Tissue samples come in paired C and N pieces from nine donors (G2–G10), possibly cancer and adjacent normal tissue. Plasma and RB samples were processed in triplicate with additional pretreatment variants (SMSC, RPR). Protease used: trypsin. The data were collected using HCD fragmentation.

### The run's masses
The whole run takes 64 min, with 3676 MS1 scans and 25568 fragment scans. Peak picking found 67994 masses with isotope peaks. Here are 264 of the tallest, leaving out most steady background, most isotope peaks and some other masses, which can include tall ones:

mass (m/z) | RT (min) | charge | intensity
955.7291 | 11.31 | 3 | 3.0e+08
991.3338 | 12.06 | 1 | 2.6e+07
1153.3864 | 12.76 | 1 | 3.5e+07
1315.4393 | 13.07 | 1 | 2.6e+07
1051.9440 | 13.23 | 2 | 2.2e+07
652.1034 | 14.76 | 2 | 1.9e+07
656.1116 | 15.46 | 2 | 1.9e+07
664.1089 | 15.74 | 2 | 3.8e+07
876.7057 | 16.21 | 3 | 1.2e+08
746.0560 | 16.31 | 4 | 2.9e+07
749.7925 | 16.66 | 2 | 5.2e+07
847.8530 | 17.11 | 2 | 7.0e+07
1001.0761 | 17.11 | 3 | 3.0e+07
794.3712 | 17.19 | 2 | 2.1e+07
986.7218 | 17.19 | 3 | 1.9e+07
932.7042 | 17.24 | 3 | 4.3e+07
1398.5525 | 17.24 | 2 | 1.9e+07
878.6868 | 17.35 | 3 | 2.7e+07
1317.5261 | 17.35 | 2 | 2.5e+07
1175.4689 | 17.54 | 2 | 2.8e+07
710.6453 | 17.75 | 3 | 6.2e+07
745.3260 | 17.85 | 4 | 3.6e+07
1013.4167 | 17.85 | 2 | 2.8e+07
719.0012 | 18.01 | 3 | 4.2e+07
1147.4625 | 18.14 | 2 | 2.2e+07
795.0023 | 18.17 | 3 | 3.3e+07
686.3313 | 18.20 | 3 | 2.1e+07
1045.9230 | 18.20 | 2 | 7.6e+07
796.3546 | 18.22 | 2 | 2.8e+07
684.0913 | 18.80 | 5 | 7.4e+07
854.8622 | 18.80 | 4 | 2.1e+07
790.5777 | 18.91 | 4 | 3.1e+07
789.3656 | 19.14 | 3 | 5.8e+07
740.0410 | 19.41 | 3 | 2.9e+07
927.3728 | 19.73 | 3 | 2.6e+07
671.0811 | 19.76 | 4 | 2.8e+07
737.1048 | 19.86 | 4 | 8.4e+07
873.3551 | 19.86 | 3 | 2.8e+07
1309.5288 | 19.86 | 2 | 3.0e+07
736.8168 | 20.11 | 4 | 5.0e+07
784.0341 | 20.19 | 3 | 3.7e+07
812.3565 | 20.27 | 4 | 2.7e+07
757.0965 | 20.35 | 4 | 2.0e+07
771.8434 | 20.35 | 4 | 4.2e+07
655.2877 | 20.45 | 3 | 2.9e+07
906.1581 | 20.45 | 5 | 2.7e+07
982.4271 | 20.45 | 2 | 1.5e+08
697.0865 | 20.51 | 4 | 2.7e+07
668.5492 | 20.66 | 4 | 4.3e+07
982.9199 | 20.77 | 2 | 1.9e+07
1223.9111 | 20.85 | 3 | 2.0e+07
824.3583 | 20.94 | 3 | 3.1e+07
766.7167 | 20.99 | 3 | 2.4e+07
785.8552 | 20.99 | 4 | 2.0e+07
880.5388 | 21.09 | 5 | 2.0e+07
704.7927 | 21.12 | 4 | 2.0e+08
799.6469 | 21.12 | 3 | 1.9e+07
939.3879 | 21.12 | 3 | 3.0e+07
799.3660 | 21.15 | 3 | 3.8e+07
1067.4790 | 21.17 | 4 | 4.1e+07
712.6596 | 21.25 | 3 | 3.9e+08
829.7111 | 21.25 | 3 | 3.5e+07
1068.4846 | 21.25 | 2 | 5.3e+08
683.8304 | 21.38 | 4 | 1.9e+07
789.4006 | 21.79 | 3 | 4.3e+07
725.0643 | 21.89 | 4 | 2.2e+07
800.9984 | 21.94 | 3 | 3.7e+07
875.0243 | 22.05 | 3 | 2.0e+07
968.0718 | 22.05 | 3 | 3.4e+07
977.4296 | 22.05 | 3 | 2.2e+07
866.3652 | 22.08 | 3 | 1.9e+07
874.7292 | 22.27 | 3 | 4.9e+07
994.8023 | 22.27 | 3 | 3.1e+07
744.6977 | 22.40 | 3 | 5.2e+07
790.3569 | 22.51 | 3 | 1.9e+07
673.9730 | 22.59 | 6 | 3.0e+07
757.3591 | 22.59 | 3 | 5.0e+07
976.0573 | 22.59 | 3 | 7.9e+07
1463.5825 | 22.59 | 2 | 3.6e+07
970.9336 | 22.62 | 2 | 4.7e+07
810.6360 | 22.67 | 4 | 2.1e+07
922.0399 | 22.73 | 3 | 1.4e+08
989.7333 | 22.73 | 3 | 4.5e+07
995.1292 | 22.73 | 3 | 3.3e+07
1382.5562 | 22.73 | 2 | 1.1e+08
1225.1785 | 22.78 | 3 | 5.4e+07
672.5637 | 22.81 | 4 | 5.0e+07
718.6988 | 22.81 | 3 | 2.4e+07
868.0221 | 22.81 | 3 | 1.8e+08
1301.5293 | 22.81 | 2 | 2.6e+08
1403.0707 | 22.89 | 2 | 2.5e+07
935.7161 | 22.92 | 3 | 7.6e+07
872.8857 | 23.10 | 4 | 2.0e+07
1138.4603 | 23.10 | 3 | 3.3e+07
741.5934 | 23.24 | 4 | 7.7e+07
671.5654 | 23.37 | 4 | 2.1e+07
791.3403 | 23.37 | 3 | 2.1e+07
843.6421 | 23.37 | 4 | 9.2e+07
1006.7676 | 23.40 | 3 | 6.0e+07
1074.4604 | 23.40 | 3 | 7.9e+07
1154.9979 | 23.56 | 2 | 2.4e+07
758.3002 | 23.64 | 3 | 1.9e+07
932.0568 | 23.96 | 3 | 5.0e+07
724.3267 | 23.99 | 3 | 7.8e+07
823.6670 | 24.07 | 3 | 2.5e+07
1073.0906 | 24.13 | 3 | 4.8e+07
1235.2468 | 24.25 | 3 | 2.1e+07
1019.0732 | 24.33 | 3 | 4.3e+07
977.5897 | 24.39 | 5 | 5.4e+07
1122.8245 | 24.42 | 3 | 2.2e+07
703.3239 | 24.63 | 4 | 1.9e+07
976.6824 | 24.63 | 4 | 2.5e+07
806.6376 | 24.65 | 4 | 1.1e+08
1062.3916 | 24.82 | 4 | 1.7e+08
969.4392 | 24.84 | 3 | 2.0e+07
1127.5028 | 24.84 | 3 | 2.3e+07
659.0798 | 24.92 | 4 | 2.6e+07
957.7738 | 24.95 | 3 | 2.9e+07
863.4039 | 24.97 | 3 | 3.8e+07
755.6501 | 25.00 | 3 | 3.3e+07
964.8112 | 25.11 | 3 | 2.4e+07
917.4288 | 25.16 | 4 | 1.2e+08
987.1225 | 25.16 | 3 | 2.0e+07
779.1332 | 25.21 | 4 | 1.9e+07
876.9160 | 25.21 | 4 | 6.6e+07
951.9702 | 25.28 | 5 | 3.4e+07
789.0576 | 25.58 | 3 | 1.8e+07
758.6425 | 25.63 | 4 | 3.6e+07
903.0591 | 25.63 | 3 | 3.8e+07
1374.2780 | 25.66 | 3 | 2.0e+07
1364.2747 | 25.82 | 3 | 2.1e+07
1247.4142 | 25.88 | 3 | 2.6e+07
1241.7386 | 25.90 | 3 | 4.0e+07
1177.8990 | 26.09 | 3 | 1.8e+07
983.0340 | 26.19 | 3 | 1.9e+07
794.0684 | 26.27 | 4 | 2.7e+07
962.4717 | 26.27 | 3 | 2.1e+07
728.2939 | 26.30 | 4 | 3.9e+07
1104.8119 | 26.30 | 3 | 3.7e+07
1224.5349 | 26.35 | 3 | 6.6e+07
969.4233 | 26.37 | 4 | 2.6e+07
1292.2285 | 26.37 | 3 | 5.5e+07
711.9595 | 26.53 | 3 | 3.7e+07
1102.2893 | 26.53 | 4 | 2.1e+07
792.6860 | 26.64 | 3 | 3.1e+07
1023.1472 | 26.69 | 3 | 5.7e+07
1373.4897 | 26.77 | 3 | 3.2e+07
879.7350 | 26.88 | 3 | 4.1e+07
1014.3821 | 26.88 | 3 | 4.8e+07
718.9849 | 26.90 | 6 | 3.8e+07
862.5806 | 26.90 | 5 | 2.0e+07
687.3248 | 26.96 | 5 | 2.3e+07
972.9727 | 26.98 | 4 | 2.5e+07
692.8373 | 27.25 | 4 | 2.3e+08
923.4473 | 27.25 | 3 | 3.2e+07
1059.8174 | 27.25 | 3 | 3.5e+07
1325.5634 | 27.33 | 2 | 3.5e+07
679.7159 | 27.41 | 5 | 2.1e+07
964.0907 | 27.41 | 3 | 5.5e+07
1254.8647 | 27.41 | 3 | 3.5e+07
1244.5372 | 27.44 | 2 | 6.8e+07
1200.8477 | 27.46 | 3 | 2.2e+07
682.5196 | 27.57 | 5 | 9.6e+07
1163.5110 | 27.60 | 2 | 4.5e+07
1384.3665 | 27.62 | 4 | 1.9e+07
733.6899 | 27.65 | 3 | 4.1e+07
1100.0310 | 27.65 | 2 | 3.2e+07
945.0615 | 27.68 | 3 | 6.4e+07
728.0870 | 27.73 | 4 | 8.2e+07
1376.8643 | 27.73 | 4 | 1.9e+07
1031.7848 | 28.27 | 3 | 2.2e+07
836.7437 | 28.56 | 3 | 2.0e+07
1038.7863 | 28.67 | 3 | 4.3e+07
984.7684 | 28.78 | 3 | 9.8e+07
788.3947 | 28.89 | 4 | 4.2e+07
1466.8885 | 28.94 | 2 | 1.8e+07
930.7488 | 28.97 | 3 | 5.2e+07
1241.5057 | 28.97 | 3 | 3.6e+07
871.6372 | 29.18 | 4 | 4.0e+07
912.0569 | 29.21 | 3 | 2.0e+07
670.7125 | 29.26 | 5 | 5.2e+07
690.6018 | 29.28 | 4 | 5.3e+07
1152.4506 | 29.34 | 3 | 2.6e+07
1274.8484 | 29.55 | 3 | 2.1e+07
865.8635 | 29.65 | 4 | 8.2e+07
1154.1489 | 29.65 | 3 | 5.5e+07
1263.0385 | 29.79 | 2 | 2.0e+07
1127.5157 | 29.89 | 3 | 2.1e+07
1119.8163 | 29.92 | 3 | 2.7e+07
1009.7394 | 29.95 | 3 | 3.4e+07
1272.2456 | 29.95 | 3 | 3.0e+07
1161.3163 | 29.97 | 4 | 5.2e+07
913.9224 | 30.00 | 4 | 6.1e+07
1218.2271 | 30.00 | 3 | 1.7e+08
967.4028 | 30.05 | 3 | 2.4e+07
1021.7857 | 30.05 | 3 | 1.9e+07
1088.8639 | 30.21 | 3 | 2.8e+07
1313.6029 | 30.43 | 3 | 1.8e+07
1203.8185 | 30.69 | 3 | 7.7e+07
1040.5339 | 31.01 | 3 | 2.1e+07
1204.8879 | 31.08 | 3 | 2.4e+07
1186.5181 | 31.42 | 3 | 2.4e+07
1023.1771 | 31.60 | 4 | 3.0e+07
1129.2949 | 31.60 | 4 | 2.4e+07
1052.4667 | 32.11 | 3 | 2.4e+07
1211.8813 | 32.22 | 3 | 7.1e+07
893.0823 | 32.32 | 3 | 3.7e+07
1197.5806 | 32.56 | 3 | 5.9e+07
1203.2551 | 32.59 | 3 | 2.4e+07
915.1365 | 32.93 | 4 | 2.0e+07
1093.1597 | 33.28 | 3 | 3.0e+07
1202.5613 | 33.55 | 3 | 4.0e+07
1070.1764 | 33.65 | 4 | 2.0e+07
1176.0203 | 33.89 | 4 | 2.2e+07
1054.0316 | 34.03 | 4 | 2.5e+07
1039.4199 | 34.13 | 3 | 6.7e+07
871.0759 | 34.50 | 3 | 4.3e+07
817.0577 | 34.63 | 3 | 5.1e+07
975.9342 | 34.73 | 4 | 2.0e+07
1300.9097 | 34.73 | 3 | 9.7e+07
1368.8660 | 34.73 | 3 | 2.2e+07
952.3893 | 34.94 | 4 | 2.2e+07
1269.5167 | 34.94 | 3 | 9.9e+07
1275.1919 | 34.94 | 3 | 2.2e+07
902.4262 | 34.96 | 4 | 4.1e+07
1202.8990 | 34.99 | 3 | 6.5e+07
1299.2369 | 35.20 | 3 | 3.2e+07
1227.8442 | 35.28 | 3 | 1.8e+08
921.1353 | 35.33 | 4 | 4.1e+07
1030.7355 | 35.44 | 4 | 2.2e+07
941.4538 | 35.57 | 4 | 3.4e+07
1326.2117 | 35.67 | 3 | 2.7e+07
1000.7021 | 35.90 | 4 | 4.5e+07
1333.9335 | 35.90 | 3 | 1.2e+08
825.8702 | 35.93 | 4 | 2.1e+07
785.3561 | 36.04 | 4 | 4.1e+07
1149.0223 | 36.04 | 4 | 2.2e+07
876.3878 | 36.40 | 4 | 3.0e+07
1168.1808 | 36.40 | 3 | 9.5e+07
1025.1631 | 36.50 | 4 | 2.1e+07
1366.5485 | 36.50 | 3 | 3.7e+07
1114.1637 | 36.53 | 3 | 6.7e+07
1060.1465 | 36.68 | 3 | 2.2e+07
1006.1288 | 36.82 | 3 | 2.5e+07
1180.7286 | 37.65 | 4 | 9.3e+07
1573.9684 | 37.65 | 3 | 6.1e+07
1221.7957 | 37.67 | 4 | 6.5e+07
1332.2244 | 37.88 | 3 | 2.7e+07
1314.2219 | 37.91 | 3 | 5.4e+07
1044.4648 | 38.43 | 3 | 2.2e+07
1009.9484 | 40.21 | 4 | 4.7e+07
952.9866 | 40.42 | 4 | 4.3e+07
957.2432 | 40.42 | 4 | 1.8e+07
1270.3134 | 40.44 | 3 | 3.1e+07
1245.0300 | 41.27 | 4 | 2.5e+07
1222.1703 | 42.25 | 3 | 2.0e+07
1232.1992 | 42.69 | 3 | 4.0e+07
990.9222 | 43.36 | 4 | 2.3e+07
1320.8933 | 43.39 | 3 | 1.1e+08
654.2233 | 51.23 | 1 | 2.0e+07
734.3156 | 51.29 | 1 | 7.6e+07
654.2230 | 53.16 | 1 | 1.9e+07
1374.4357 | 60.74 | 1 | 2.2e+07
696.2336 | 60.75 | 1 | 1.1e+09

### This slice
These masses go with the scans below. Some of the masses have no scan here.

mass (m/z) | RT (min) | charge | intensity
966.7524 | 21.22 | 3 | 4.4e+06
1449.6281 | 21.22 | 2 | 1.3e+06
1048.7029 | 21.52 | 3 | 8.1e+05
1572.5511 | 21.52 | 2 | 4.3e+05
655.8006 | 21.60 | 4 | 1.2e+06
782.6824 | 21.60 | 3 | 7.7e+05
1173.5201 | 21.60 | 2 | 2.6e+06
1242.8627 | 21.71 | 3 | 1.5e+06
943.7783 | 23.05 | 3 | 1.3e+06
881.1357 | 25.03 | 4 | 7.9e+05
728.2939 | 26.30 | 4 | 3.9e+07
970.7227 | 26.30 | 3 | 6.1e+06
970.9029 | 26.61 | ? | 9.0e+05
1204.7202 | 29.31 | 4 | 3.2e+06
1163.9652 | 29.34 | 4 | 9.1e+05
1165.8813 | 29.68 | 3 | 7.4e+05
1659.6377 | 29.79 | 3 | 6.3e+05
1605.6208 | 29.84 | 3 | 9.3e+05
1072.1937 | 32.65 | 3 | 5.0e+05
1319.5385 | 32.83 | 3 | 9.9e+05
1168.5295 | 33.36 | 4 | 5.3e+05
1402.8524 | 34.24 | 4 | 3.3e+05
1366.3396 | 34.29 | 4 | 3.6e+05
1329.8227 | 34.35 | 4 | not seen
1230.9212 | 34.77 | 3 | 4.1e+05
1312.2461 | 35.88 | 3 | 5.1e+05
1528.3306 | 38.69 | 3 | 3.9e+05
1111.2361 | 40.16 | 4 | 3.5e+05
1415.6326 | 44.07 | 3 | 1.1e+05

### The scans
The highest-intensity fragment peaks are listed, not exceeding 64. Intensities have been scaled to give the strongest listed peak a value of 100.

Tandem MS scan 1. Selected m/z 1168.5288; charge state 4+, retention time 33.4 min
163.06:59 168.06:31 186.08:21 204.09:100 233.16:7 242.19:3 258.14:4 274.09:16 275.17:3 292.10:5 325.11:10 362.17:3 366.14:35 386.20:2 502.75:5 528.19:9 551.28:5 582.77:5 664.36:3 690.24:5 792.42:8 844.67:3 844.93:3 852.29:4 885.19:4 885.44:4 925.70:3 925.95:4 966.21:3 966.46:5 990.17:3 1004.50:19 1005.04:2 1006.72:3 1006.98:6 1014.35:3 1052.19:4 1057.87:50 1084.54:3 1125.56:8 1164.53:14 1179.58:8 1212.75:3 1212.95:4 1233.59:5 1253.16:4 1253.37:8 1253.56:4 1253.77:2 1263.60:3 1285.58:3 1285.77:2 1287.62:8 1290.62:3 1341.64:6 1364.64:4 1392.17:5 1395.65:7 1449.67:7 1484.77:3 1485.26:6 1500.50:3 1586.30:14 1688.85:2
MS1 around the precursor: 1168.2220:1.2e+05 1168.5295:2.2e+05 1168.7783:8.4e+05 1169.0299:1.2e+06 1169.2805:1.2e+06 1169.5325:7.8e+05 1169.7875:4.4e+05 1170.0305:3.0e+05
Annotation: y2 +QK (275.17) | y4 +FE (551.28) | y5 +L (664.36) | y7 +GA (792.42) | y9 +PD (1004.50) | y9++ (502.75) | y10 +C[Carbamidomethyl] (1164.53) | y10++ (582.77) | y11 +V (1263.60) | y12 +T (1364.64) | y22++ (1290.62) | y2-NH3 (258.14) | y3-H2O (386.20) | y21-NH3++ (1233.59) | a2 (233.16) | HexNAc-2H2O oxonium (168.06) | HexNAc-H2O oxonium (186.08) | HexNAc oxonium (204.09) | HexHexNAc oxonium (366.14) | Hex2HexNAc oxonium (528.19) | Y0+++ (990.17) | Y1+++ (1057.87) | Y2+++ (1125.56) | Y3+++ (1179.58) | Y5+++ (1287.62) | Y0++ (1484.77) | Y1++ (1586.30) | int LK (242.19) | int PYT (362.17) | Y0++ 13C (1485.26)
Best candidate: FLKPYTLEEQKNLTVC[Carbamidomethyl]PDGALFEQK, glycosylated (about 1703 Da of glycan, composition uncertain) (good, 90%)

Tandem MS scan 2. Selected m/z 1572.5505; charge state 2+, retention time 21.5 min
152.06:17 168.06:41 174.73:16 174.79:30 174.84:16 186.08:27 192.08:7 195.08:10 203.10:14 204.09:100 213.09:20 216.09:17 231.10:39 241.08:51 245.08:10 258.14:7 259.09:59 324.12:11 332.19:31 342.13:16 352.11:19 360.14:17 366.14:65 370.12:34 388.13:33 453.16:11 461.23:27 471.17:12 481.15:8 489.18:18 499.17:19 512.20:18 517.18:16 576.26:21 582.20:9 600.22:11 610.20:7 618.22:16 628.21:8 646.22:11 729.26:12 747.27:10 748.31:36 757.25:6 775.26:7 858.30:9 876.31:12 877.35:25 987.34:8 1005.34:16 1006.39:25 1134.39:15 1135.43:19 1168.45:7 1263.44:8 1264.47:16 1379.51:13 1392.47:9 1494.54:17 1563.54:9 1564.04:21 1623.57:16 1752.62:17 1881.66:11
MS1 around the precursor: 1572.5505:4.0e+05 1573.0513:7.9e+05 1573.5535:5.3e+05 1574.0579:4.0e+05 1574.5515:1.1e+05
Annotation: y3 +GQK (332.19) | y4 +E (461.23) | y5 +D (576.26) | y7 +GD (748.31) | y8 +E (877.35) | y9 +E (1006.39) | y10 +E (1135.43) | y11 +E (1264.47) | y12 +D (1379.51) | y13 +D (1494.54) | y14 +E (1623.57) | y15 +E (1752.62) | y16 +E (1881.66) | b2 +TE (231.10) | b3 +E (360.14) | b4 +E (489.18) | b5 +E (618.22) | b6 +E (747.27) | b7 +E (876.31) | b8 +E (1005.34) | b9 +E (1134.39) | b10 +E (1263.44) | b11 +E (1392.47) | y2-NH3 (258.14) | b2-H2O (213.09) | b3-H2O (342.13) | b4-H2O (471.17) | b5-H2O (600.22) | b6-H2O (729.26) | b7-H2O (858.30) | b8-H2O (987.34) | a2 (203.10) | prec-H2O++ (1563.54) | prec-NH3++ (1564.04) | int EE-H2O (241.08) | int ED (245.08) | int EE (259.09) | int EEE-H2O (370.12) | int EEE (388.13) | int EEEE (517.18)
Best candidate: TEEEEEEEEEEEEDDEEEEGDDEGQK (firm, 99%)

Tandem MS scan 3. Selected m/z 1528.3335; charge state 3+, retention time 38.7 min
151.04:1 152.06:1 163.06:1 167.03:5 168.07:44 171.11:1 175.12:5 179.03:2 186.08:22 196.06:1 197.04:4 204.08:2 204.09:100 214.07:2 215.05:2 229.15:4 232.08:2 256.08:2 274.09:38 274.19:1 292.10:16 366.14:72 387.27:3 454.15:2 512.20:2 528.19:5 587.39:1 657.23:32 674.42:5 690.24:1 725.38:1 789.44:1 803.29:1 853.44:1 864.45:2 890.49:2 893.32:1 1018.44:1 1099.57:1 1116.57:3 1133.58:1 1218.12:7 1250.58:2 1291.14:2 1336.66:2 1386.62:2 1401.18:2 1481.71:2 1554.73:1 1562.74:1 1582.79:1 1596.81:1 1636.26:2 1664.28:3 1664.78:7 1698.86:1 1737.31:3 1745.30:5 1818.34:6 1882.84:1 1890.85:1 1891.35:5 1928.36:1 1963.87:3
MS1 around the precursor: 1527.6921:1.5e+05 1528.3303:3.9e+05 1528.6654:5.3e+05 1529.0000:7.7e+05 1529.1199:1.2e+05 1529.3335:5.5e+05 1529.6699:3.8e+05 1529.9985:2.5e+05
Annotation: y1 +R (175.12) | y2 +V (274.19) | y3 +L (387.27) | y5 +TV (587.39) | y6 +S (674.42) | y7 +D (789.44) | y8 +T (890.49) | y10 +NE (1133.58) | b7 (725.38) | b8 +Q (853.44) | b10 +FV (1099.57) | HexNAc-2H2O oxonium (168.07) | HexNAc-H2O oxonium (186.08) | HexNAc oxonium (204.09) | NeuAc-H2O oxonium (274.09) | NeuAc oxonium (292.10) | HexHexNAc oxonium (366.14) | HexHexNAcFuc oxonium (512.20) | Hex2HexNAc oxonium (528.19) | HexHexNAcNeuAc oxonium (657.23) | Y1++ (1218.12) | Y1+Fuc++ (1291.14) | Y4++ (1481.71) | Y5++ (1562.74)
Best candidate: LDAPTNLQFVN[Glycan:HexNAc4Hex5Fuc1NeuAc2]ETDSTVLVR (good, 90%)

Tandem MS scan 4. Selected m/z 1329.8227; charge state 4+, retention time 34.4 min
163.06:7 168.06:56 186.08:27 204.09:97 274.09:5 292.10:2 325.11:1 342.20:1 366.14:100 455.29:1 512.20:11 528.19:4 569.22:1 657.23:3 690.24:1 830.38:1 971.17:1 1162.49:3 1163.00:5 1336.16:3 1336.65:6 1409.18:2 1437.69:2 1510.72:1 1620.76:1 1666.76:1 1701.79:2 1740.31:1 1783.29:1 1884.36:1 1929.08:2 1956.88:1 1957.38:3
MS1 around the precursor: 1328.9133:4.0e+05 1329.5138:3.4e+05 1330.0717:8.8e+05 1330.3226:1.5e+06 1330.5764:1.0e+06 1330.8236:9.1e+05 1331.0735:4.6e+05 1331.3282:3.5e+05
Annotation: none made
Best candidate: no peptide assigned

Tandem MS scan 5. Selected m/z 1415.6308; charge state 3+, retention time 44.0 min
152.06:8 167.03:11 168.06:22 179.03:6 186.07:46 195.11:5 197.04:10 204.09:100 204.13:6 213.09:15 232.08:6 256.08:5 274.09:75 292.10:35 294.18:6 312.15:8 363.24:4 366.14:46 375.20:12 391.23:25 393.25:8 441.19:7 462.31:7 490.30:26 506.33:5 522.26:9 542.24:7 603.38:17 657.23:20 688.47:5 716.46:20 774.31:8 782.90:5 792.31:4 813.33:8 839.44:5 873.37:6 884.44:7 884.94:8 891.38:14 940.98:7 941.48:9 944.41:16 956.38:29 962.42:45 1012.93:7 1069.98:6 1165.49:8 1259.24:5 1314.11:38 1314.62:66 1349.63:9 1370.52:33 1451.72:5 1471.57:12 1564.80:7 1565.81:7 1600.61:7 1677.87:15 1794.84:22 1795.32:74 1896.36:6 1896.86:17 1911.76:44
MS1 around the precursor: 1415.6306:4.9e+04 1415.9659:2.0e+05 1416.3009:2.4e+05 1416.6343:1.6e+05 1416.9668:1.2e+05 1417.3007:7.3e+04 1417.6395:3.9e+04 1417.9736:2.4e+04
Annotation: none made
Best candidate: none found

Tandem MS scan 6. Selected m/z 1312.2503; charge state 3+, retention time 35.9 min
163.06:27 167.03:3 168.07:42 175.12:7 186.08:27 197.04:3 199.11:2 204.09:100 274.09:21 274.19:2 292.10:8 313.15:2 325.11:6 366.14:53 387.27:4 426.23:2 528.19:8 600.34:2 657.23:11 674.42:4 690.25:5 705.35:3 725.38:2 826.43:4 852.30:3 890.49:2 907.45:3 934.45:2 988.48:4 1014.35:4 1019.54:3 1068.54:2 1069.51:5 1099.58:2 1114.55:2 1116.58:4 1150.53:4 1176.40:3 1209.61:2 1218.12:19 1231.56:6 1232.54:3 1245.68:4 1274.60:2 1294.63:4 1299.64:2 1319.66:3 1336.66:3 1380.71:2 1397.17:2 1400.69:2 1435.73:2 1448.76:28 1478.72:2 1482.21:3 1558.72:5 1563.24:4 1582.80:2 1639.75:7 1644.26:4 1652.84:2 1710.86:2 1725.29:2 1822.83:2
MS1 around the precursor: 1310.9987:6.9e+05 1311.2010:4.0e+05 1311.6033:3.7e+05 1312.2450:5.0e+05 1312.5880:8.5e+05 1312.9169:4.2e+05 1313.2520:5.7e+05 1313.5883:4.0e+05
Annotation: y1 +R (175.12) | y2 +V (274.19) | y3 +L (387.27) | y6 +STV (674.42) | y8 +TD (890.49) | y9 +E (1019.54) | b7 (725.38) | b10 +QFV (1099.58) | HexNAc-2H2O oxonium (168.07) | HexNAc-H2O oxonium (186.08) | HexNAc oxonium (204.09) | HexHexNAc oxonium (366.14) | Hex2HexNAc oxonium (528.19) | Y0++ (1116.58) | Y1++ (1218.12) | Y2++ (1319.66) | Y3++ (1400.69) | int PT (199.11) | int PTN (313.15) | int PTNL (426.23)
Best candidate: LDAPTNLQFVNETDSTVLVR plus an N-glycan near 1703 Da; its composition is open (good, 90%)

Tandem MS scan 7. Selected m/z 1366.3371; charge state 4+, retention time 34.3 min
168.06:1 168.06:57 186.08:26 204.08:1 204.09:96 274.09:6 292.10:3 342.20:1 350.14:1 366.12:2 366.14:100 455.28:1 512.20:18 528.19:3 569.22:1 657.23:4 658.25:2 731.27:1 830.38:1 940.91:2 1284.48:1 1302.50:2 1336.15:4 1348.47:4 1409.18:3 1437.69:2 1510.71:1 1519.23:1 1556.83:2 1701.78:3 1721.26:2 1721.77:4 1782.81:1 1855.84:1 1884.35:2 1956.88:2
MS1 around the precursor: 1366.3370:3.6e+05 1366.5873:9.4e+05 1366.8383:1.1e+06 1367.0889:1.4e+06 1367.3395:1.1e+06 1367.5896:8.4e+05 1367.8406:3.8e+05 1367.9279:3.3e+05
Annotation: none made
Best candidate: no reliable match

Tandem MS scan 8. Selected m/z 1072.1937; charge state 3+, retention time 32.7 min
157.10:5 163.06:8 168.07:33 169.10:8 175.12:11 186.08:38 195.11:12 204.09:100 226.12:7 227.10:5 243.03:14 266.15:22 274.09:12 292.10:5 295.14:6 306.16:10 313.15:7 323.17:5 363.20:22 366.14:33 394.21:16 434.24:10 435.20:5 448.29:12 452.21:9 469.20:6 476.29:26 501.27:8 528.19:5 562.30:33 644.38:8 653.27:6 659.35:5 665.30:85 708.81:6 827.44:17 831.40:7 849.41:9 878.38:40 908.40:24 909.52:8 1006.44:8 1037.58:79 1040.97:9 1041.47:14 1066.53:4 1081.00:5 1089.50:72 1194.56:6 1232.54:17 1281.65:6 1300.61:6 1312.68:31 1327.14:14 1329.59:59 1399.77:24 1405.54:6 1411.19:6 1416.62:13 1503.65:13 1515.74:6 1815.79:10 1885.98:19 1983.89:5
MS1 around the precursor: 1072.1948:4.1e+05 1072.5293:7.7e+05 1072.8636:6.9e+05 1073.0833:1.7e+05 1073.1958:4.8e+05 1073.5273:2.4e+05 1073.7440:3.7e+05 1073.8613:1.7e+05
Annotation: y1 +R (175.12) | y2 +M (306.16) | y3 +E (435.20) | y5 +SM (653.27) | y7 +PQ (878.38) | y8 +Q (1006.44) | y10 +PE (1232.54) | y11 +P (1329.59) | y11++ (665.30) | y12 +S (1416.62) | y12++ (708.81) | y13 +S (1503.65) | y16 +PSQ (1815.79) | y16++ (908.40) | y18 +PA (1983.89) | y19++ +P (1040.97) | y20++ +P (1089.50) | y22++ +PI (1194.56) | y25++ +PPA (1327.14) | y27++ +PA (1411.19) | b3 +AGP (226.12) | b4 +P (323.17) | b5 +A (394.21) | b7 +PA (562.30) | b8 +P (659.35) | b10 +PA (827.44) | b12 +PI (1037.58) | b16 (1399.77) | b21 (1885.98) | int PA (169.10) | int PP (195.11) | int PE (227.10) | int PPA (266.15) | int PSQ-H2O (295.14) | int PSQ (313.15) | int PPAP (363.20) | int PPAPA (434.24) | int PPEQ (452.21) | int PPAPI (476.29) | y19++ 13C (1041.47)
Best candidate: AGPPAPAPPAPIPPPAPSQSSPPEQPQSMEMR (firm, 99%)

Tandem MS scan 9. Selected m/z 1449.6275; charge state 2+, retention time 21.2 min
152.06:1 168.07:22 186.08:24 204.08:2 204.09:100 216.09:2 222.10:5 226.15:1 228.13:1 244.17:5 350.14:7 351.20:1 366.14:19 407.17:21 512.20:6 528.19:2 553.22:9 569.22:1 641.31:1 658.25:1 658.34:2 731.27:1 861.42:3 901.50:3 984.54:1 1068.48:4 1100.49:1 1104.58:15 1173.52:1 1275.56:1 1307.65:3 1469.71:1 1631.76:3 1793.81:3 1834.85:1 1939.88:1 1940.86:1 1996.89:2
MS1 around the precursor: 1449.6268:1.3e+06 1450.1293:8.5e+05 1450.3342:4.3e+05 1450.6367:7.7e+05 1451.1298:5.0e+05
Annotation: y2 +PK (244.17) | b2 +LN (228.13) | b6 (658.34) | y2-H2O (226.15) | b6-NH3 (641.31) | HexNAc-2H2O oxonium (168.07) | HexNAc-H2O oxonium (186.08) | HexNAc oxonium (204.09) | HexHexNAc oxonium (366.14) | HexHexNAcFuc oxonium (512.20) | Hex2HexNAc oxonium (528.19) | Y0 (901.50) | Y1 (1104.58) | Y2 (1307.65) | Y3 (1469.71) | Y4 (1631.76) | Y5 (1793.81)
Best candidate: LNLTTDPK with an N-glycan of about 1997 Da, composition not settled (good, 90%)

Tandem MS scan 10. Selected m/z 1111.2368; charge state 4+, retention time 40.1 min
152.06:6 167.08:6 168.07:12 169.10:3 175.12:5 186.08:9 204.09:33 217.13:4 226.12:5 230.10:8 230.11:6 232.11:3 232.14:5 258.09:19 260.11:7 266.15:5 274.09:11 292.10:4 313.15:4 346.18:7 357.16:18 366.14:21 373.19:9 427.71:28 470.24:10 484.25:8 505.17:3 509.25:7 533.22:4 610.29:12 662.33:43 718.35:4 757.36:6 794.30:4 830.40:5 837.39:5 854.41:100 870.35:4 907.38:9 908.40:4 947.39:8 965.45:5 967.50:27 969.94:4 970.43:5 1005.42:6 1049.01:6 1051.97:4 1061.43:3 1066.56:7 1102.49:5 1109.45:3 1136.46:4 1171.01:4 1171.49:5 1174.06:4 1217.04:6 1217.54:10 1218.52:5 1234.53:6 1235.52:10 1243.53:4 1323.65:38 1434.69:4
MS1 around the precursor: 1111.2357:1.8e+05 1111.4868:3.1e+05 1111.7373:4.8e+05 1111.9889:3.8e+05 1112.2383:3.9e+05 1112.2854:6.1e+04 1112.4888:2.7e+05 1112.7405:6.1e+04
Annotation: y1 +R (175.12) | y2 +G (232.14) | y3 +N (346.18) | y4 +Y (509.25) | y5 +T (610.29) | y6 +F (757.36) | y7 +P (854.41) | y7++ (427.71) | y8 +L (967.50) | y8++ (484.25) | y9 +V (1066.56) | y11 +PC[Carbamidomethyl] (1323.65) | y11++ (662.33) | y18++ (970.43) | y19++ +Y (1051.97) | y20++ +T (1102.49) | y22++ +TQ (1217.04) | b2 +QM (260.11) | b3 +L (373.19) | b4 +C[Carbamidomethyl] (533.22) | b6 +TC[Carbamidomethyl] (794.30) | b7 +L (907.38) | b11 (1234.53) | y7-NH3 (837.39) | y12-H2O (1434.69) | a2 (232.11) | int PC[Carbamidomethyl]-CO (230.10) | int TQ (230.11) | int PC[Carbamidomethyl] (258.09) | int PC[Carbamidomethyl]V (357.16) | int PC[Carbamidomethyl]VL (470.24) | int SC[Carbamidomethyl]QE (505.17) | y22++ 13C (1217.54)
Best candidate: QMLC[Carbamidomethyl]TC[Carbamidomethyl]LGNGVSC[Carbamidomethyl]QETAVTQTYGGNSN[Deamidated]GEPC[Carbamidomethyl]VLPFTYNGR (fair, 65%); else QMLC[Carbamidomethyl]TC[Carbamidomethyl]LGNGVSC[Carbamidomethyl]QETAVTQTYGGN[Deamidated]SNGEPC[Carbamidomethyl]VLPFTYNGR (speculative, 15%); else QMLC[Carbamidomethyl]TC[Carbamidomethyl]LGN[Deamidated]GVSC[Carbamidomethyl]QETAVTQTYGGNSNGEPC[Carbamidomethyl]VLPFTYNGR (speculative, 5%)
The doubt is over which residue is modified.

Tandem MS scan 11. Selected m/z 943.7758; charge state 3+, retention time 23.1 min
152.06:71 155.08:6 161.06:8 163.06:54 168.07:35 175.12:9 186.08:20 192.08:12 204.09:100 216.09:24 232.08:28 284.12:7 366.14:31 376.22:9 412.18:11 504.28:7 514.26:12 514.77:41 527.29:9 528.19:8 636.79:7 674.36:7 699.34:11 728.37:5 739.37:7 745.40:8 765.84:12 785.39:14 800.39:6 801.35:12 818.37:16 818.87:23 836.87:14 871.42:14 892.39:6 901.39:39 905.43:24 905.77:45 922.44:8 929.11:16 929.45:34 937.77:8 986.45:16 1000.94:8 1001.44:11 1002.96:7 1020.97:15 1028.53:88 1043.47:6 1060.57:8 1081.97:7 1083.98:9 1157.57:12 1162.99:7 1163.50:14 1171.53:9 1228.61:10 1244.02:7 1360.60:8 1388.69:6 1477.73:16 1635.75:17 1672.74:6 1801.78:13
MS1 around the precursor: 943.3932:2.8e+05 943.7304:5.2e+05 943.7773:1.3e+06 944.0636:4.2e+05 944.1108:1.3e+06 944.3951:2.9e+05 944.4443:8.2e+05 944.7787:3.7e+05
Annotation: y3 +TQK (376.22) | y4 +Q (504.28) | y9 (1028.53) | y9++ (514.77) | y10 +E (1157.57) | y11 +A (1228.61) | y17++ (922.44) | b4 (514.26) | b6 +GQ (699.34) | b7 +T (800.39) | b8 +A (871.42) | b9 +D (986.45) | b10 +G (1043.47) | b11 +Q (1171.53) | b12++ +T (636.79) | b14++ +EE (765.84) | b15++ +A (801.35) | b16 +A (1672.74) | b16++ (836.87) | b17 +E (1801.78) | b17++ (901.39) | b17-H2O++ (892.39) | prec-H2O+++ (937.77) | int EPG (284.12) | int PGEQ (412.18)
Best candidate: RLEDGQTADGQTEEAAEPGEQLQTQK (firm, 99%)

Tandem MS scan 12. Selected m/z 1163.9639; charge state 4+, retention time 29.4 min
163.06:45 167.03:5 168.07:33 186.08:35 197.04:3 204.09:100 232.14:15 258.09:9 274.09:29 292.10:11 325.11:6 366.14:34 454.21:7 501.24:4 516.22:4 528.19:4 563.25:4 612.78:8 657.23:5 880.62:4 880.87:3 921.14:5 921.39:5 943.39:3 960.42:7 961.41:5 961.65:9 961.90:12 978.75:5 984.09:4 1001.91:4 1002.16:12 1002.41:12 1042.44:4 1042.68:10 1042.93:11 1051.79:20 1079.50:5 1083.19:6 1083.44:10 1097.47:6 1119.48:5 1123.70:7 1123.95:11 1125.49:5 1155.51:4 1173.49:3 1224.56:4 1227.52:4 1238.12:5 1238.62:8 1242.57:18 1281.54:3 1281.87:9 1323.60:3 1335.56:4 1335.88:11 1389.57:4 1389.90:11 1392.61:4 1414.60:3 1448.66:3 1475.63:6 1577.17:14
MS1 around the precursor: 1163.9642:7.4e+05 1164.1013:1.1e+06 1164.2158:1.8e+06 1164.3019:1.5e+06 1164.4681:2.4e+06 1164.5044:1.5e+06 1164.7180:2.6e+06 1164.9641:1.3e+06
Annotation: y2 +GR (232.14) | y5 +GPD (501.24) | y9 (960.42) | y10 +H (1097.47) | y12 +WM (1414.60) | y9-NH3 (943.39) | HexNAc-2H2O oxonium (168.07) | HexNAc-H2O oxonium (186.08) | HexNAc oxonium (204.09) | HexHexNAc oxonium (366.14) | Hex2HexNAc oxonium (528.19) | Y0+++ (984.09) | Y1+++ (1051.79) | Y3+++ (1173.49) | Y0++ (1475.63) | Y1++ (1577.17)
Best candidate: GYYNQSEAGSHTLQWMHGC[Carbamidomethyl]ELGPDGR with an N-glycan of about 1703 Da, composition not settled (good, 90%)

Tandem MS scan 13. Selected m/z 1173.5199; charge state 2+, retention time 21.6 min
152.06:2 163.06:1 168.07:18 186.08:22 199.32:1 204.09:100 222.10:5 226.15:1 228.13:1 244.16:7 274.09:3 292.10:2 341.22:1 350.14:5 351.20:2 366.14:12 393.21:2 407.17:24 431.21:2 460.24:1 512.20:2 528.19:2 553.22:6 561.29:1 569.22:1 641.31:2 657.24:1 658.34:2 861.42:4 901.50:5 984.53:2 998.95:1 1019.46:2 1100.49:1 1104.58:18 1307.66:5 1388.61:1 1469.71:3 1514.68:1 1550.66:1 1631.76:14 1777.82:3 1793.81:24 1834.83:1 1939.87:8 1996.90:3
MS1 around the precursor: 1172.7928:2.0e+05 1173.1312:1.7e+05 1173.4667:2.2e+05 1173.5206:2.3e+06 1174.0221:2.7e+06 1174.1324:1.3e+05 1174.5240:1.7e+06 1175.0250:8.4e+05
Annotation: y2 +PK (244.16) | y4 +TD (460.24) | y5 +T (561.29) | b2 +LN (228.13) | b3 +L (341.22) | b6 +TTD (658.34) | y2-H2O (226.15) | b6-NH3 (641.31) | HexNAc-2H2O oxonium (168.07) | HexNAc-H2O oxonium (186.08) | HexNAc oxonium (204.09) | HexHexNAc oxonium (366.14) | HexHexNAcFuc oxonium (512.20) | Hex2HexNAc oxonium (528.19) | Y0 (901.50) | Y1 (1104.58) | Y2 (1307.66) | Y3 (1469.71) | Y4 (1631.76) | Y5 (1793.81) | int LTTD (431.21)
Best candidate: LNLTTDPK, glycosylated (about 1445 Da of glycan, composition uncertain) (good, 90%)

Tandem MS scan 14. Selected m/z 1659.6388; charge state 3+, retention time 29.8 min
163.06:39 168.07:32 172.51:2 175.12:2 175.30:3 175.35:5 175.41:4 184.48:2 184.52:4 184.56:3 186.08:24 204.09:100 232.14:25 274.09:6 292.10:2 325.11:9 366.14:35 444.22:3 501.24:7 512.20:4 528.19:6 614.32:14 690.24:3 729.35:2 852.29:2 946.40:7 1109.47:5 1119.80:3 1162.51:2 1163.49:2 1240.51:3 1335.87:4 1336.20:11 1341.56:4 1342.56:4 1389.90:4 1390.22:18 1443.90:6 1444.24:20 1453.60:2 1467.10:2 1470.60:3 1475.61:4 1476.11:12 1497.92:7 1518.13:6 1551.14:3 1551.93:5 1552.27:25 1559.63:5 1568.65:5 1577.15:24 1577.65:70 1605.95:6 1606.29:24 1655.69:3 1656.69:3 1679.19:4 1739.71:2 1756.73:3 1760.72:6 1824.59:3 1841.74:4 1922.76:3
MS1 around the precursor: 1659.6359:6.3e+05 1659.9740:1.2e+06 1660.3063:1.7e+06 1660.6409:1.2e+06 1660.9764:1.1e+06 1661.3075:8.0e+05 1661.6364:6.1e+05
Annotation: none made
Best candidate: not identified

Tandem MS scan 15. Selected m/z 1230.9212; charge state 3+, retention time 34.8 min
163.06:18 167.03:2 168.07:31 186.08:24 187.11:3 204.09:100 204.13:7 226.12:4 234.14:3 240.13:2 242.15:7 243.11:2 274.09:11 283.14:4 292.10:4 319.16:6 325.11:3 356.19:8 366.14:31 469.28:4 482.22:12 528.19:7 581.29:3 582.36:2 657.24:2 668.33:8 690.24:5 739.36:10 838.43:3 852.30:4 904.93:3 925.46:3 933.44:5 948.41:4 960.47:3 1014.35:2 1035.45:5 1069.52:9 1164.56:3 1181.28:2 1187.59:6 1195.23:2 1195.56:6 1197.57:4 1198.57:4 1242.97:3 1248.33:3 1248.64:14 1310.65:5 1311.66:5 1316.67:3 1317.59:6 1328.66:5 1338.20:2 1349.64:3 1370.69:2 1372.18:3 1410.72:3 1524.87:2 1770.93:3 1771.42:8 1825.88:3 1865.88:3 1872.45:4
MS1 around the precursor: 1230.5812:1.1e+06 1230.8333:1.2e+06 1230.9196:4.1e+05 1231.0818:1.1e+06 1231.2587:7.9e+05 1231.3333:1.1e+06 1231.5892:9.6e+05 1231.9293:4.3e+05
Annotation: y2 +SK (234.14) | y10 (960.47) | y12 +GF (1164.56) | y14 +GQ (1349.64) | y18++ (904.93) | y19 +G (1865.88) | y19++ (933.44) | y24++ (1187.59) | y27++ +PGQ (1328.66) | y28++ +S (1372.18) | b12 (948.41) | b13 +S (1035.45) | b16 +PGQ (1317.59) | b21 (1825.88)
Best candidate: ASGAGGAGGQAYSPGQPQGLLGPQAYGQGFGGGQAQDLSK (tentative, 60%); else something else (tentative, 40%)

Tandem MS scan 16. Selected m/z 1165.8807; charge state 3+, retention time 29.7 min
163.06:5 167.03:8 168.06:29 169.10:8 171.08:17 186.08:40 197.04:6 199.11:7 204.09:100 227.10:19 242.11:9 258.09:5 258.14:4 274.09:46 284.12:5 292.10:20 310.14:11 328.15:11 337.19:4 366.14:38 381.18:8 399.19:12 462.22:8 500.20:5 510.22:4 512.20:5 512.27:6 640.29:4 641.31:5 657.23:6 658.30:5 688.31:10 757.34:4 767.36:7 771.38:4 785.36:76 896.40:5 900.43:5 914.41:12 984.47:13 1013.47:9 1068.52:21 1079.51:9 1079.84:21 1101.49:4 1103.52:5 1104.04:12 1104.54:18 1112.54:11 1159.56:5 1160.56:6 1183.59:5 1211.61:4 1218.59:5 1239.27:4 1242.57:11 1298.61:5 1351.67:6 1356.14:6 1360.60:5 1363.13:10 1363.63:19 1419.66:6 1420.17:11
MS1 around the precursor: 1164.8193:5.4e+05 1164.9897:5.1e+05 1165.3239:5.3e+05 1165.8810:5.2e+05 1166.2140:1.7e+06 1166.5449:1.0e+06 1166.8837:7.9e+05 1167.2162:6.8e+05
Annotation: y4 (462.22) | y6 +PE (688.31) | y7 +P (785.36) | y8 +E (914.41) | y9 +V (1013.47) | y10 +V (1112.54) | y11 +V (1211.61) | y18++ (984.47) | y20++ +PA (1068.52) | y21++ +A (1104.04) | y23++ +TQ (1218.59) | y24++ +C[Carbamidomethyl] (1298.61) | y25++ +E (1363.13) | y26++ +I (1419.66) | y30+++ (1079.51) | b7 (658.30) | b8 +I (771.38) | b9 +E (900.43) | b13 (1360.60) | b26++ (1356.14) | y2-H2O (258.14) | y7-H2O (767.36) | y8-H2O (896.40) | b2-H2O (171.08) | b3-H2O (242.11) | b7-H2O (640.29) | int PEG (284.12) | int PET-H2O (310.14) | int PET (328.15) | int APAP (337.19) | int PPEG (381.18) | int TAPE (399.19) | int PASED (500.20) | int PPEGE (510.22) | int PETAI (512.27) | int PETAIE (641.31) | y30+++ 13C (1079.84) | y21++ 13C (1104.54) | y25++ 13C (1363.63) | y26++ 13C (1420.17)
Best candidate: STAPETAIEC[Carbamidomethyl]TQAPAPASEDEKVVVEPPEGEEK (good, 90%)

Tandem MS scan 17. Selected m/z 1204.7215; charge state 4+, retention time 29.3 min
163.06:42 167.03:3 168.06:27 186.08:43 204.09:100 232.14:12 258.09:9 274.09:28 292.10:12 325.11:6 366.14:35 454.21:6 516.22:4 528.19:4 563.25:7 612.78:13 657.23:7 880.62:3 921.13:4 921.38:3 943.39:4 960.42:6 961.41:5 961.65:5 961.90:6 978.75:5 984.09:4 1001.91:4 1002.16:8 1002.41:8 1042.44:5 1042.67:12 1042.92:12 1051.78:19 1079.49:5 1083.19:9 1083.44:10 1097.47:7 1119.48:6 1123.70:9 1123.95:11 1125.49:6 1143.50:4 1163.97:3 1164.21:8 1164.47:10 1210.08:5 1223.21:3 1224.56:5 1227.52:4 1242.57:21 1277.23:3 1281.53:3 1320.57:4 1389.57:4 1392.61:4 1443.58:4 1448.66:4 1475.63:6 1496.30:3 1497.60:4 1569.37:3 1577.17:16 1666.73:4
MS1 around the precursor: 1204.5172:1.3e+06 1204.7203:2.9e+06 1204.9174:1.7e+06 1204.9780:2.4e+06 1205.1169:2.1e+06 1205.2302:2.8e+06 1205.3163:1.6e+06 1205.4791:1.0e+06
Annotation: none made
Best candidate: unidentified

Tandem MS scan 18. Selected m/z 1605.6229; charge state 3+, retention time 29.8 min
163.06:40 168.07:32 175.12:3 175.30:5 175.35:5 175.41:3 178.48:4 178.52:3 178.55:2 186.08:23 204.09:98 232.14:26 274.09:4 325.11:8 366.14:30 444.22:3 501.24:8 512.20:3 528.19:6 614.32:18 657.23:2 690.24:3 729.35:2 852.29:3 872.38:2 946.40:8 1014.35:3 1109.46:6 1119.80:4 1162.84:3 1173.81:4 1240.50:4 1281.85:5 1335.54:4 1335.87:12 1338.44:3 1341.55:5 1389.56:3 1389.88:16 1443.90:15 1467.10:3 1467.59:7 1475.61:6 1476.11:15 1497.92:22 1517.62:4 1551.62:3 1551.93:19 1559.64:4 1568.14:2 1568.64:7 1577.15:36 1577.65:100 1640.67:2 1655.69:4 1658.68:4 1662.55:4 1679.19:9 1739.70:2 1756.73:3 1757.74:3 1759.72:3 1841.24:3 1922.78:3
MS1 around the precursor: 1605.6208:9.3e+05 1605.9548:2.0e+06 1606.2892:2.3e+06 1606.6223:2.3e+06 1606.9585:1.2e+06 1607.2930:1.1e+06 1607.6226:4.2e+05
Annotation: none made
Best candidate: not identified

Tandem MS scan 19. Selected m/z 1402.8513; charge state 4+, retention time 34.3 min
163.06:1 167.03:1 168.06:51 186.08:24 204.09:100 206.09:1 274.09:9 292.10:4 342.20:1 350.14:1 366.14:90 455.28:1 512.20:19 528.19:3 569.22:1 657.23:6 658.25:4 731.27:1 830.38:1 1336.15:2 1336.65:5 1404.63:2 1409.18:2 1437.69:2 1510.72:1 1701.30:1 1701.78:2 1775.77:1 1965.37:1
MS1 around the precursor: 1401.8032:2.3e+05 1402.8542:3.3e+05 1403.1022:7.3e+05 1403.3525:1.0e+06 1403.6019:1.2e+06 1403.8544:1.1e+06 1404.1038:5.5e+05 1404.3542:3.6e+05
Annotation: none made
Best candidate: none found

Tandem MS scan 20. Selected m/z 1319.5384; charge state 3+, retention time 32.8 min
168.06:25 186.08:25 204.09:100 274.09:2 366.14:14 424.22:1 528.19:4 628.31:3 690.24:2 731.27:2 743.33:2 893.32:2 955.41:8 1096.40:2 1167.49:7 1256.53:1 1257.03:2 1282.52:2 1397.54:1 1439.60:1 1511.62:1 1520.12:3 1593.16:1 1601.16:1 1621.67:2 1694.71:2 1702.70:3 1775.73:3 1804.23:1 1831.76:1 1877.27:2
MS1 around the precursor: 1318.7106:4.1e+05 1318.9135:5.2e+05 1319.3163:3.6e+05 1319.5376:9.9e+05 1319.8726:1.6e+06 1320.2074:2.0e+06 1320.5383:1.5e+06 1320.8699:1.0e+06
Annotation: y3 +NYK (424.22) | y5 +GF (628.31) | y6 +D (743.33) | y8 +PD (955.41) | y10 +PD (1167.49) | y11 +D (1282.52) | y12 +D (1397.54) | y16 (1831.76) | HexNAc-2H2O oxonium (168.06) | HexNAc-H2O oxonium (186.08) | HexNAc oxonium (204.09) | HexHexNAc oxonium (366.14) | Hex2HexNAc oxonium (528.19) | Y1++ (1256.53) | Y4++ (1520.12) | Y5++ (1601.16) | Y1++ 13C (1257.03)
Best candidate: NVTYGTYLDDPDPDDGFNYK, glycosylated (about 1648 Da of glycan, composition uncertain) (good, 90%)

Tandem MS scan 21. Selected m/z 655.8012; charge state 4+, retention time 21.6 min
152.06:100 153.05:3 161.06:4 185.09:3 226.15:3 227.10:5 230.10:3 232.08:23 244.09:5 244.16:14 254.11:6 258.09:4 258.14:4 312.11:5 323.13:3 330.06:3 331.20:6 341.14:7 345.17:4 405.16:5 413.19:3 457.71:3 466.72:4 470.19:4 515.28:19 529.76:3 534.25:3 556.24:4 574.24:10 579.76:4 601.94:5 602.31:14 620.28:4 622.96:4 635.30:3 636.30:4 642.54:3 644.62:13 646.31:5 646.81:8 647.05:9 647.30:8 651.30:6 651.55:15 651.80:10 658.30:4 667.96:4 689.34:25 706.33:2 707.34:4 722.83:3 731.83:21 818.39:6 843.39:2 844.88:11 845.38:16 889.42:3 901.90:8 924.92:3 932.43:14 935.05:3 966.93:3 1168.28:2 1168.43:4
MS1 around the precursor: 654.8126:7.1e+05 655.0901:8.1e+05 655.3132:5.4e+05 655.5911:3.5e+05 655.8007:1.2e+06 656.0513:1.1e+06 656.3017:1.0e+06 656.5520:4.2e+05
Annotation: y2 +PK (244.16) | y3 +S (331.20) | y5 +PS (515.28) | y5++ (258.14) | y6 +S (602.31) | y7 +S (689.34) | y7++ (345.17) | y8 +E (818.39) | y9 +N (932.43) | y9++ (466.72) | y11++ +PE (579.76) | y17++ (924.92) | b5 (574.24) | b8 +PTA (843.39) | b10++ +SK (529.76) | b12++ +PC[Carbamidomethyl] (658.30) | b13++ +F (731.83) | b15++ +PE (844.88) | b16++ +N (901.90) | b17+++ +E (644.62) | y2-H2O (226.15) | y9-H2O++ (457.71) | y18-NH3++ (966.93) | b3-NH3 (341.14) | b4-NH3 (470.19) | b5-H2O (556.24) | b8-H2O++ (413.19) | b13-H2O++ (722.83) | prec-H2O++++ (651.30) | prec-NH3++++ (651.55) | int SP (185.09) | int PE (227.10) | int PC[Carbamidomethyl]-CO (230.10) | int EN (244.09) | int PC[Carbamidomethyl] (258.09) | int PC[Carbamidomethyl]F (405.16) | prec-NH3++++ 13C (651.80) | b15++ 13C (845.38)
Best candidate: NDKESPTASKPC[Carbamidomethyl]FPENESSPSSPK (firm, 99%)

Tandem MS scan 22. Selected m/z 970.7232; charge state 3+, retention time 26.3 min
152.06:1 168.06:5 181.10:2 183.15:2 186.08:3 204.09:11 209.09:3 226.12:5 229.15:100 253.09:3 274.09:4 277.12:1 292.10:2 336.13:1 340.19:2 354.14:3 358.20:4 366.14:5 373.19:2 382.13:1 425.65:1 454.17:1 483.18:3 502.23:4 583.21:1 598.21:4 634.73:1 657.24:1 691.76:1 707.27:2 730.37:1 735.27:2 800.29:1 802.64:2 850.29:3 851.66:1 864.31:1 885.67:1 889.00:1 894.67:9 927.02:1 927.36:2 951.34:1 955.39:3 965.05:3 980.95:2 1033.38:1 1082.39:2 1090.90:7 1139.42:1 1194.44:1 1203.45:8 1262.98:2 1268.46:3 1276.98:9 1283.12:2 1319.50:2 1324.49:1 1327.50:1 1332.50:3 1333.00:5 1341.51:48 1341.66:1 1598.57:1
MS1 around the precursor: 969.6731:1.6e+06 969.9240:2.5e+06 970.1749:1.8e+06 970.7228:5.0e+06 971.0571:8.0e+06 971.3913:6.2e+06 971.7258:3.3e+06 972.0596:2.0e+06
Annotation: y2 +PI (229.15) | y3 +E (358.20) | y6 +PQF (730.37) | b3 +DTH (354.14) | b4 +E (483.18) | b5 +D (598.21) | b6 +H (735.27) | b7 +D (850.29) | b7++ (425.65) | b8 +T (951.34) | b10 +ST (1139.42) | b11 +E (1268.46) | b11++ (634.73) | b12++ +N (691.76) | b14 +TD (1598.57) | b15++ +E (864.31) | b18++ +SNH (1033.38) | b19++ +D (1090.90) | b21++ +PQ (1203.45) | b22++ +F (1276.98) | b23++ +E (1341.51) | y3-H2O (340.19) | b3-H2O (336.13) | b19-NH3++ (1082.39) | b21-H2O++ (1194.44) | b23-H2O++ (1332.50) | b23-NH3++ (1333.00) | a6 (707.27) | prec-NH3+++ (965.05) | int PQ (226.12) | int DH (253.09) | int FE (277.12) | int PQF (373.19) | int HED (382.13) | int SNHD (454.17) | int PQFE (502.23)
Best candidate: DTHEDHDTSTENTDESNHDPQFEPI (firm, 99%)

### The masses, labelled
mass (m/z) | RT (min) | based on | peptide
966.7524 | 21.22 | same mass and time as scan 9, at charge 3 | LNLTTDPK carrying about 1997 Da of N-glycan of unsettled composition
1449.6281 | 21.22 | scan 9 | LNLTTDPK plus an N-glycan near 1997 Da; its composition is open
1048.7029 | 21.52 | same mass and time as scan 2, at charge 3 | TEEEEEEEEEEEEDDEEEEGDDEGQK
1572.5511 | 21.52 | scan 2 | TEEEEEEEEEEEEDDEEEEGDDEGQK
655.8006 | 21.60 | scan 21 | NDKESPTASKPC[Carbamidomethyl]FPENESSPSSPK
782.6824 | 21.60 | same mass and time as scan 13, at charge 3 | LNLTTDPK with an N-glycan of about 1445 Da, composition not settled
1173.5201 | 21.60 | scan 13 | LNLTTDPK, glycosylated (about 1445 Da of glycan, composition uncertain)
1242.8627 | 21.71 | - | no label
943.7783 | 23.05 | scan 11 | RLEDGQTADGQTEEAAEPGEQLQTQK
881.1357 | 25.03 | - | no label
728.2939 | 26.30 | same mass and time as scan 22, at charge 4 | DTHEDHDTSTENTDESNHDPQFEPI
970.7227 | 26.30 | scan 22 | DTHEDHDTSTENTDESNHDPQFEPI
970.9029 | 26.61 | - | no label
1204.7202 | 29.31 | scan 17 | no label
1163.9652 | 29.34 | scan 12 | GYYNQSEAGSHTLQWMHGC[Carbamidomethyl]ELGPDGR with an N-glycan of about 1703 Da, composition not settled
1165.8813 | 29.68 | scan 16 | STAPETAIEC[Carbamidomethyl]TQAPAPASEDEKVVVEPPEGEEK
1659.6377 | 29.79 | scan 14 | no label
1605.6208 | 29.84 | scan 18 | no label
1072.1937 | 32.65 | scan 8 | AGPPAPAPPAPIPPPAPSQSSPPEQPQSMEMR
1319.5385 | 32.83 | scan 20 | NVTYGTYLDDPDPDDGFNYK carrying about 1648 Da of N-glycan of unsettled composition
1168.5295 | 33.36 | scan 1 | FLKPYTLEEQKNLTVC[Carbamidomethyl]PDGALFEQK plus an N-glycan near 1703 Da; its composition is open
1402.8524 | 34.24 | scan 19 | no label
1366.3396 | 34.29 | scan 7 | no label
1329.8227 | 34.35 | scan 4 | no label
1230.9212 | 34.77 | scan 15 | ASGAGGAGGQAYSPGQPQGLLGPQAYGQGFGGGQAQDLSK (uncertain)
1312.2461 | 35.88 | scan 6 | LDAPTNLQFVNETDSTVLVR, glycosylated (about 1703 Da of glycan, composition uncertain)
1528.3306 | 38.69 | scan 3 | LDAPTNLQFVN[Glycan:HexNAc4Hex5Fuc1NeuAc2]ETDSTVLVR
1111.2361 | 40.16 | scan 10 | QMLC[Carbamidomethyl]TC[Carbamidomethyl]LGNGVSC[Carbamidomethyl]QETAVTQTYGGNSN[Deamidated]GEPC[Carbamidomethyl]VLPFTYNGR (site uncertain)
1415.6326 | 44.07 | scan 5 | no label